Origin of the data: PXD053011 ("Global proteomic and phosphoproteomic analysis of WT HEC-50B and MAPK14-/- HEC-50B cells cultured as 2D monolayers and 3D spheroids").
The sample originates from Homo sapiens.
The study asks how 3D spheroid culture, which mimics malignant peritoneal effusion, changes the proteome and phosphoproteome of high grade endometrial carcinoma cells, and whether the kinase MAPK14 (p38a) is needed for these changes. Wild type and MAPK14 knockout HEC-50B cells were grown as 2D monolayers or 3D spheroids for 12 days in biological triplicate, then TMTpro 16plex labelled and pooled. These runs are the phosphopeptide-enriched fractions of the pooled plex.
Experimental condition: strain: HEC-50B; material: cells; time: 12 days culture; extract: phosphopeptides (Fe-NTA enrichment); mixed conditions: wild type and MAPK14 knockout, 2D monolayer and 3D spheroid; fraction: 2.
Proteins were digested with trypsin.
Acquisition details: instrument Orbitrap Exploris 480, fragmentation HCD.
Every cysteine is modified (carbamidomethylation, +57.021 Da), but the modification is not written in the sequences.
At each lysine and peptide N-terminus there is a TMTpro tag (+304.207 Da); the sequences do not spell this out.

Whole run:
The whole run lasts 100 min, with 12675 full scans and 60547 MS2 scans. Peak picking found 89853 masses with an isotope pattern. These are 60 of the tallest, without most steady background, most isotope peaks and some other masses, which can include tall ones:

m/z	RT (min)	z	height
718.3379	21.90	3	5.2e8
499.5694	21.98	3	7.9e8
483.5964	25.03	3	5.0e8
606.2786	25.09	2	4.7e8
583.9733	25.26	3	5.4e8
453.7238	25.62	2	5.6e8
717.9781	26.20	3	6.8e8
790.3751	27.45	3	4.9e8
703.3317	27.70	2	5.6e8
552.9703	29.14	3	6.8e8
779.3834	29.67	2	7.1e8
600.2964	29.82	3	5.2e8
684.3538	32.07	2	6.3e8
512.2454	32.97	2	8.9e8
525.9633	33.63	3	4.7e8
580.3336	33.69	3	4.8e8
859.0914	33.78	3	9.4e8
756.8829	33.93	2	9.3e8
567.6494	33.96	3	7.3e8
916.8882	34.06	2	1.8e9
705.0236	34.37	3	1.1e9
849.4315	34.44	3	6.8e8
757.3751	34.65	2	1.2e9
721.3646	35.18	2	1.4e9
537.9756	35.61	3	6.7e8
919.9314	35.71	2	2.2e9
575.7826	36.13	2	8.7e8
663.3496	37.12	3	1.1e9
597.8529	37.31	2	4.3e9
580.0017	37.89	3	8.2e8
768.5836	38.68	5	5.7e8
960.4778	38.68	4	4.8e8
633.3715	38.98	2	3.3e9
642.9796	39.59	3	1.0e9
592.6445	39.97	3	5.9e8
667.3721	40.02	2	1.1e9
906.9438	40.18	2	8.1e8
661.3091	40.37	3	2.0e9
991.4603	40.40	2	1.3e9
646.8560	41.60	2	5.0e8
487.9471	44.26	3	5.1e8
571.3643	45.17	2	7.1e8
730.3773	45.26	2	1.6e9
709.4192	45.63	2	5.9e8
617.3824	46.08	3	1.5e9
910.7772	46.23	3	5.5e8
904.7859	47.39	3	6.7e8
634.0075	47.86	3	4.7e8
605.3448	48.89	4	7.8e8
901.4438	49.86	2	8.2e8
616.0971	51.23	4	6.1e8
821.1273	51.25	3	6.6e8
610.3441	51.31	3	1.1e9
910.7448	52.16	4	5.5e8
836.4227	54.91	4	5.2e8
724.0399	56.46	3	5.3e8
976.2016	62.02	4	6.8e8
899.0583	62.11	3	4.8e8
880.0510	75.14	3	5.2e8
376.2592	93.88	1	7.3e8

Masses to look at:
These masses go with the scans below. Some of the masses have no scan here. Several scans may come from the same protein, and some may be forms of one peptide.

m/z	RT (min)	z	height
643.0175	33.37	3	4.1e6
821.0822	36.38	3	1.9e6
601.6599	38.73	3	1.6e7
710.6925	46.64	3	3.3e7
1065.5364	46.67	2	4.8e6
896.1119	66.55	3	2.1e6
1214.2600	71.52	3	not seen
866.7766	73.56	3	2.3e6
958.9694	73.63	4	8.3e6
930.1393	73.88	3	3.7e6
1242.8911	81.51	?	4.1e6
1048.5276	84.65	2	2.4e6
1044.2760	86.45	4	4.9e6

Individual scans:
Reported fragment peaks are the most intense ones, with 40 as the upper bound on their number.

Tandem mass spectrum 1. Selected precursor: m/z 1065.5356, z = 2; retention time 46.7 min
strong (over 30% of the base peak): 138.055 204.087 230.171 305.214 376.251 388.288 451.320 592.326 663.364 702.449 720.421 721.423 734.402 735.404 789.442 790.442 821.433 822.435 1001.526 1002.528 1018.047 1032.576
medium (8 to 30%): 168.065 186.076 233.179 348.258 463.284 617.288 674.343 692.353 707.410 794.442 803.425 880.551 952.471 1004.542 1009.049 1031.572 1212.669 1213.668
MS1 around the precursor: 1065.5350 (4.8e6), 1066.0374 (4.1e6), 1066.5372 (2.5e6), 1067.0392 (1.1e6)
Putative peptide: ASEAASPLPDS(ph)PGDK
ID confidence: very strong, 99%
Alternatives: nothing close
Source protein: Tensin-3 (TNS3, Q68CZ2)
Peak labels:
451.320	y1
720.421	y4
305.214	tag ion
376.251	b1
821.433	b6
734.402	b5
592.326	b3
663.364	b4
789.442	y5-H3PO4
1001.526	y7-H3PO4
803.425	b6-H2O
463.284	b2
1031.572	b8
348.258	a1

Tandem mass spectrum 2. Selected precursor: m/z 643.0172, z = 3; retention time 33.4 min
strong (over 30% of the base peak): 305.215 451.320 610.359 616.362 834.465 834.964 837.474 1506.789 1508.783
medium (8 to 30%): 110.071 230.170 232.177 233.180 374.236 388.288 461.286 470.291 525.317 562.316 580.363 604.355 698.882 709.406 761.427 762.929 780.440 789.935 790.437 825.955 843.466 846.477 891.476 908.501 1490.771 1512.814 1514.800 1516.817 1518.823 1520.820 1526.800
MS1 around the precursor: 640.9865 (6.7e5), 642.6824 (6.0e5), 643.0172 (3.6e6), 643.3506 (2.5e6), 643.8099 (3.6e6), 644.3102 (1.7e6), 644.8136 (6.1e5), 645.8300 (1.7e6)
Putative peptide: S(ph)KDQAEEK
ID confidence: very strong, 99%
Alternatives: nothing close
Source protein: Serine/arginine-rich splicing factor 4 (SRSF4, Q08170)
Peak labels:
610.359	prec-H3PO4 3+
451.320	y1
305.215	tag ion
461.286	b3-H3PO4 2+
908.501	y5
709.406	y3
780.440	y4
580.363	y2
525.317	b4-H3PO4 2+
891.476	y5-NH3

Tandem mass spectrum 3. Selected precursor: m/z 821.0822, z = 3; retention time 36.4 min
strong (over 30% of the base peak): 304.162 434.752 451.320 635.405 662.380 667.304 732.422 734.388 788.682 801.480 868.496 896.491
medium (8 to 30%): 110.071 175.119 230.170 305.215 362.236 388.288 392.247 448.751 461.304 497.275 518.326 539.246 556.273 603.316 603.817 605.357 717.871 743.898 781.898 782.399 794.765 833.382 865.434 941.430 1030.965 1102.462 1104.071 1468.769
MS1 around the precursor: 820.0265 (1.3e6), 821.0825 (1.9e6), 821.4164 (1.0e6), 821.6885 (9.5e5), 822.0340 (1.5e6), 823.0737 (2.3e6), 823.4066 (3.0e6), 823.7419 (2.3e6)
Putative peptide: GVGSGPHPPDTQQPS(ph)PSK
ID confidence: very strong, 99%
Alternatives: nothing close
Source protein: Tensin-3 (TNS3, Q68CZ2)
Peak labels:
896.491	b7
635.405	y3
868.496	a7
801.480	y5-H3PO4
662.380	b5
451.320	y1
734.388	y11-H3PO4 2+
667.304	internal-PPDTQQ
605.357	b4
448.751	b7 2+
782.399	b13 2+ isotope
305.215	tag ion
781.898	b13 2+
461.304	b2
539.246	internal-PPDTQ
497.275	b8 2+
110.071	imm(H)
362.236	b1
603.817	b10 2+ isotope
603.316	b10 2+
717.871	b12 2+
518.326	b3

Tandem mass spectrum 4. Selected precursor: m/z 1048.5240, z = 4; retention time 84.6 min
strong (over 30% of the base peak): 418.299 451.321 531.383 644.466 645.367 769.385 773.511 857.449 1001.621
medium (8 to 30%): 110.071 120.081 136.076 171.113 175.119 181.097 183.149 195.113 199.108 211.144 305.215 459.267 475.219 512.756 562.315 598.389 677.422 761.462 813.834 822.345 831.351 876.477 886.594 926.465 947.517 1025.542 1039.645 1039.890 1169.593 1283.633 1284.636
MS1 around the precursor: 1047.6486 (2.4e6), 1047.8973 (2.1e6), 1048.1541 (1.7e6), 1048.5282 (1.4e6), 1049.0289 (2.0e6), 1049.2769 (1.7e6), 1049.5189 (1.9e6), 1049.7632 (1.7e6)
Putative peptide: LILELDPTFEPIPTHM(ox)NALGSQANGSVS(ph)PDSVGGGLR isolated at M+1
ID confidence: strong, 90%
Alternatives: nothing close
Source protein: Tensin-3 (TNS3, Q68CZ2)
Peak labels:
1001.621	b6
773.511	b4
531.383	b2
857.449	y9
418.299	b1
645.367	y7
644.466	b3
459.267	y5
120.081	imm(F)
886.594	b5
926.465	y10-H3PO4
181.097	internal-PT-H2O
475.219	internal-PTFE
171.113	internal-LG
183.149	internal-PI-CO
175.119	y1
1169.593	y13-H3PO4
199.108	internal-PT
1025.542	y11-H3PO4
1284.636	y14-H3PO4 isotope
211.144	internal-PI
110.071	imm(H)
305.215	tag ion
1283.633	y14-H3PO4

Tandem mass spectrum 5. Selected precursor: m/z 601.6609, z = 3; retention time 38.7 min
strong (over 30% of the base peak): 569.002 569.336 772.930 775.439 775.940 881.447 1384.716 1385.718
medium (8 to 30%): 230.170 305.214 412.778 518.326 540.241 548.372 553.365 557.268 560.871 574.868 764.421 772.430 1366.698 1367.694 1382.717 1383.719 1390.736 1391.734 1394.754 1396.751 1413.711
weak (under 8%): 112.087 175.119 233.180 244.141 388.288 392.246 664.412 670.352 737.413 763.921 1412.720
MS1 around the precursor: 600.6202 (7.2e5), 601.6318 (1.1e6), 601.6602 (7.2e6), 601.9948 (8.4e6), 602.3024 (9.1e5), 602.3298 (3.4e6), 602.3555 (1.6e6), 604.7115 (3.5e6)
Putative peptide: SKPNLPSES(ph)R
ID confidence: strong, 85%
Alternatives: SKPNLPS(ph)ESR, very weak, 10%
Source protein: Serine/arginine-rich splicing factor 4 (SRSF4, Q08170)
Peak labels for the leading candidate:
569.336	prec-H3PO4 3+ isotope
569.002	prec-H3PO4 3+
881.447	y8-H3PO4
557.268	y5-H3PO4
518.326	b4 2+
574.868	b5 2+
412.778	b2 2+
305.214	tag ion
175.119	y1
392.246	b1
244.141	y2-H3PO4
112.087	imm(R-NH3)
670.352	y6-H3PO4

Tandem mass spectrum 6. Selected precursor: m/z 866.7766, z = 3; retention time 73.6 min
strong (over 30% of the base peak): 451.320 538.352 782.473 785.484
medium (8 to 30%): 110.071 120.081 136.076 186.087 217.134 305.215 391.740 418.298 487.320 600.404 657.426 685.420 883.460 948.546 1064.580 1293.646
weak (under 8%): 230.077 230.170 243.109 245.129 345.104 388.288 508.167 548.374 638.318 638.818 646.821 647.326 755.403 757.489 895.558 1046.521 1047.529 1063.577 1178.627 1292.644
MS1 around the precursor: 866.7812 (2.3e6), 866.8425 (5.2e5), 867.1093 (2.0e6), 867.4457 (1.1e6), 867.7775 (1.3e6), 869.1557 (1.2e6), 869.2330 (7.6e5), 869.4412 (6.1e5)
Putative peptide: LS(ph)LGQYDNDAGGQLPFSK
ID confidence: very strong, 99%
Alternatives: nothing close
Source protein: Tensin-3 (TNS3, Q68CZ2)
Peak labels:
782.473	y4
538.352	y2
785.484	b5-H3PO4
451.320	y1
600.404	b3-H3PO4
685.420	y3
136.076	imm(Y)
217.134	internal-PF-CO
883.460	b5
418.298	b1
487.320	b2-H3PO4
391.740	y4 2+
657.426	b4-H3PO4
186.087	internal-GQ
948.546	b6-H3PO4
305.215	tag ion
120.081	imm(F)
1064.580	b7-H3PO4 isotope
1293.646	b9-H3PO4 isotope
243.109	internal-GGQ
1063.577	b7-H3PO4
245.129	internal-PF
895.558	y5
508.167	internal-YDND
1292.644	b9-H3PO4
755.403	b4
1047.529	b6 isotope
230.077	internal-DN
345.104	internal-DND
1046.521	b6

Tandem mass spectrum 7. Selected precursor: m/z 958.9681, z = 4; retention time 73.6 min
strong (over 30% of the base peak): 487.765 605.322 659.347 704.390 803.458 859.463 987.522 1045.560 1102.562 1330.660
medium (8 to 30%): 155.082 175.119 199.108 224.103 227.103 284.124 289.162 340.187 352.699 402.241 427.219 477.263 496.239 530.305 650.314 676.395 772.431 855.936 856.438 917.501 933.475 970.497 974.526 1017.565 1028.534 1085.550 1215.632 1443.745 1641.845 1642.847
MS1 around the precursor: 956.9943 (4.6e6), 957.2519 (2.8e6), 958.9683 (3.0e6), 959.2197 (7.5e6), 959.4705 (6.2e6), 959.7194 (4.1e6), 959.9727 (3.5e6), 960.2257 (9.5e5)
Putative peptide: GDQVVNGAGPELSTGPSPGS(ph)PTLDIDQSIEQLNR
ID confidence: moderate, 75%
Alternatives: GDQVVNGAGPELSTGPS(ph)PGSPTLDIDQSIEQLNR, very weak, 15%; GDQVVNGAGPELS(ph)TGPSPGSPTLDIDQSIEQLNR, very weak, 5%
Source protein: Tensin-3 (TNS3, Q68CZ2)
Peak labels for the leading candidate:
704.390	b4
605.322	b3
803.458	b5
1045.560	b8
659.347	y5
1330.660	y11
859.463	y7
987.522	y8
227.103	internal-PE
917.501	b6
1215.632	y10
284.124	internal-GPE
477.263	b2
530.305	y4
974.526	b7
772.431	y6
676.395	a4
155.082	internal-GP
289.162	y2
1085.550	b9-NH3
856.438	y15-H3PO4 2+ isotope
175.119	y1
1642.847	y14 isotope
855.936	y15-H3PO4 2+
970.497	y8-NH3
1641.845	y14
402.241	y3
1443.745	y12
1028.534	b8-NH3
427.219	internal-PELS
340.187	internal-PEL
199.108	internal-PT
1017.565	a8

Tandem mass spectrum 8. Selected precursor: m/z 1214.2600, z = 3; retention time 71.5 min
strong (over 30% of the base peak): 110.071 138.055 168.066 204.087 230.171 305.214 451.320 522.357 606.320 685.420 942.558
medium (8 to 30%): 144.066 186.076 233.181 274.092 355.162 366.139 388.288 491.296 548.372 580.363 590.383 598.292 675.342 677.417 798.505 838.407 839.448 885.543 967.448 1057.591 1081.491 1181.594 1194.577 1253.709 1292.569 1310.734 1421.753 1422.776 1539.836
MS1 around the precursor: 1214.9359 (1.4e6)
Putative peptide: WDS(ph)YENLSADGEVLHTQGPVDGSLYAK isolated at M+1
ID confidence: very strong, 99%
Alternatives: nothing close
Source protein: Tensin-3 (TNS3, Q68CZ2)
Peak labels:
451.320	y1
110.071	imm(H)
522.357	y2
606.320	b2
942.558	y6
685.420	y3
305.214	tag ion
1310.734	y10
491.296	b1
675.342	b3-H3PO4
1253.709	y9
1194.577	b7-H3PO4
967.448	b5-H3PO4
838.407	b4-H3PO4
1057.591	y7
1292.569	b7
798.505	y4
1421.753	y11-NH3
1081.491	b6-H3PO4
1539.836	y12
885.543	y5

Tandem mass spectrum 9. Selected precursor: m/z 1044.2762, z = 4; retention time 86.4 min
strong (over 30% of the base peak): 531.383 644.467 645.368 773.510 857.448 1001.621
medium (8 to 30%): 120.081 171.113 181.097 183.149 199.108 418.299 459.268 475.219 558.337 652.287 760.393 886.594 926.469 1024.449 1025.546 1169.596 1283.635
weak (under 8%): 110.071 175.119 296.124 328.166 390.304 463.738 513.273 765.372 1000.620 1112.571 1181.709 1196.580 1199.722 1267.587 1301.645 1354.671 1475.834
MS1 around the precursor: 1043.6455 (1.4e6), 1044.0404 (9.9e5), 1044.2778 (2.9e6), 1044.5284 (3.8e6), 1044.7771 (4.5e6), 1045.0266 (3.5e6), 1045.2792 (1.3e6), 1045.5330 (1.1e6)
Putative peptide: LILELDPTFEPIPTHMNALGSQANGSVS(ph)PDSVGGGLR
ID confidence: very strong, 99%
Alternatives: nothing close
Source protein: Tensin-3 (TNS3, Q68CZ2)
Peak labels:
1001.621	b6
773.510	b4
857.448	y9
531.383	b2
644.467	b3
645.368	y7
418.299	b1
459.268	y5
886.594	b5
926.469	y10-H3PO4
120.081	imm(F)
1169.596	y13-H3PO4
1025.546	y11-H3PO4
181.097	internal-PT-H2O
475.219	internal-PTFE
1283.635	y14-H3PO4
171.113	internal-LG
199.108	internal-PT
558.337	y6
760.393	y8
1024.449	y10
652.287	internal-PTHMNA
175.119	y1
1354.671	y15-H3PO4
1112.571	y12-H3PO4
1475.834	b10
390.304	a1
110.071	imm(H)
1199.722	b8
1181.709	b8-H2O
463.738	y10-H3PO4 2+
513.273	y11-H3PO4 2+

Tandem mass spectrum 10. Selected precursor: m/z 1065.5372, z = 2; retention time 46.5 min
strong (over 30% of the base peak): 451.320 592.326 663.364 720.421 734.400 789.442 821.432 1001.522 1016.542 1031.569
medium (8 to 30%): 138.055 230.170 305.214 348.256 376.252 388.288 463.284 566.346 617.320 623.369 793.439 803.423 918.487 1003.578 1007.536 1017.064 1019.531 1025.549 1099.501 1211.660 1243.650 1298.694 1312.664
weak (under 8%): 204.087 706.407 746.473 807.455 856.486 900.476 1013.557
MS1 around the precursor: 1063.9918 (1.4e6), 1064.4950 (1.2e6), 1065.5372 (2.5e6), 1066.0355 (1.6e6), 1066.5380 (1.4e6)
Same precursor as scan 1 and at about the same time. Recurring here: that scan's b2, b3, b4, b5, b6, b8, y1 and y4.
Putative peptide: ASEAASPLPDS(ph)PGDK
ID confidence: very strong, 99%
Alternatives: nothing close
Source protein: Tensin-3 (TNS3, Q68CZ2)
Peak labels:
720.421	y4
1001.522	y7-H3PO4
821.432	b6
734.400	b5
451.320	y1
663.364	b4
1031.569	b8
789.442	y5-H3PO4
592.326	b3
1016.542	prec-H3PO4 2+
376.252	b1
305.214	tag ion
803.423	b6-H2O
1211.660	y9-H3PO4
1003.578	a8
463.284	b2
793.439	a6
1099.501	y7
566.346	y2
1298.694	y10-H3PO4
1243.650	b10
1312.664	b11-H3PO4
623.369	y3
918.487	b7
348.256	a1
900.476	b7-H2O
1013.557	b8-H2O
706.407	a5

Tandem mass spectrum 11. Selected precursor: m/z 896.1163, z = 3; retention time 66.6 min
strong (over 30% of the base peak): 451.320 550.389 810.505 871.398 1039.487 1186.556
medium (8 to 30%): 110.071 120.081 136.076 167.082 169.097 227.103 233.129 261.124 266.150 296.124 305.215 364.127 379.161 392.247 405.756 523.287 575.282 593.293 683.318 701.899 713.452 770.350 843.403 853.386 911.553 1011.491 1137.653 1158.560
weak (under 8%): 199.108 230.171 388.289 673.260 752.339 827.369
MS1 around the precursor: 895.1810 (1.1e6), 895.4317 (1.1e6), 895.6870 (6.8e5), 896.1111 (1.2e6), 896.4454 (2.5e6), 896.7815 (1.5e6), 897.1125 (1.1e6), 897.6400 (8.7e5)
Putative peptide: SMCSTPAFPVS(ph)PETPYVK
ID confidence: strong, 90%
Alternatives: nothing close
Source protein: Tensin-3 (TNS3, Q68CZ2)
Peak labels:
810.505	y4
451.320	y1
871.398	b5
1039.487	b7
550.389	y2
1186.556	b8
120.081	imm(F)
853.386	b5-H2O
770.350	b4
911.553	y5
1158.560	a8
713.452	y3
683.318	b3
364.127	internal-PVS(ph)
523.287	b2
843.403	a5
392.247	b1
1011.491	a7
305.215	tag ion
227.103	internal-PE
233.129	internal-PY-CO
701.899	y10-H3PO4 2+
169.097	internal-PA
136.076	imm(Y)
261.124	internal-PY
1137.653	y7
405.756	y4 2+
752.339	b4-H2O
199.108	internal-TP

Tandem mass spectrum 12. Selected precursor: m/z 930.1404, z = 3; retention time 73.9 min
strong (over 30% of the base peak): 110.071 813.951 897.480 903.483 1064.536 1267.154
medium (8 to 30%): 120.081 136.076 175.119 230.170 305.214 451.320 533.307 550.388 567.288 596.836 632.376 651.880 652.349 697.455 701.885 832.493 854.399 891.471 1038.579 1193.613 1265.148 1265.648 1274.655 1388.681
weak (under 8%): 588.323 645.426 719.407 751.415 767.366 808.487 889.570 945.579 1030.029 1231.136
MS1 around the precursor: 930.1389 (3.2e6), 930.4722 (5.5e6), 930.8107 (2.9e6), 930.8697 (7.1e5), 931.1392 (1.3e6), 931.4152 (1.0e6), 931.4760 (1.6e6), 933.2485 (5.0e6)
Putative peptide: PMVSLLGSGRPTGS(ph)PLSAEFSGTR
ID confidence: strong, 90%
Alternatives: nothing close
Source protein: Tensin-3 (TNS3, Q68CZ2)
Peak labels:
897.480	prec-H3PO4 3+
1064.536	y10
813.951	b14-H3PO4 2+
120.081	imm(F)
1388.681	y14-H3PO4
567.288	y5
305.214	tag ion
651.880	b10 2+
632.376	b3
175.119	y1
854.399	y8
533.307	b2
832.493	b5
1030.029	y21-H3PO4 2+
945.579	b6
719.407	b4
767.366	y7

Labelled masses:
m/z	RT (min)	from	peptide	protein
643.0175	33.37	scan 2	S(ph)KDQAEEK	SRSF4
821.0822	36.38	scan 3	GVGSGPHPPDTQQPS(ph)PSK	TNS3
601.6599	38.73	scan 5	SKPNLPSES(ph)R (site uncertain)	SRSF4
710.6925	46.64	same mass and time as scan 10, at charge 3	ASEAASPLPDS(ph)PGDK	TNS3
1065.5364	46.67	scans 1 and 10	ASEAASPLPDS(ph)PGDK	TNS3
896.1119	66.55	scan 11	SMCSTPAFPVS(ph)PETPYVK	TNS3
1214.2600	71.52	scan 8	WDS(ph)YENLSADGEVLHTQGPVDGSLYAK isolated at M+1	TNS3
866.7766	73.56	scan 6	LS(ph)LGQYDNDAGGQLPFSK	TNS3
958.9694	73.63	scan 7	GDQVVNGAGPELSTGPSPGS(ph)PTLDIDQSIEQLNR (site uncertain)	TNS3
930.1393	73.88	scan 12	PMVSLLGSGRPTGS(ph)PLSAEFSGTR	TNS3
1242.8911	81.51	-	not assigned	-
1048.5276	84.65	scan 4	LILELDPTFEPIPTHM(ox)NALGSQANGSVS(ph)PDSVGGGLR isolated at M+1	TNS3
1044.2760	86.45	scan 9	LILELDPTFEPIPTHMNALGSQANGSVS(ph)PDSVGGGLR	TNS3

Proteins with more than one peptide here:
- Scans 1, 3, 4, 6, 7, 8, 9, 10, 11 and 12: 8 peptides of Tensin-3 (TNS3, Q68CZ2). These scans cover residues 330-356, 646-663, 671-741, 775-792, 840-857, 956-979 and 1144-1158 of its 1445 residues.
- Scans 2 and 5: 2 peptides of Serine/arginine-rich splicing factor 4 (SRSF4, Q08170). These scans cover residues 269-276 and 450-459 of its 494 residues.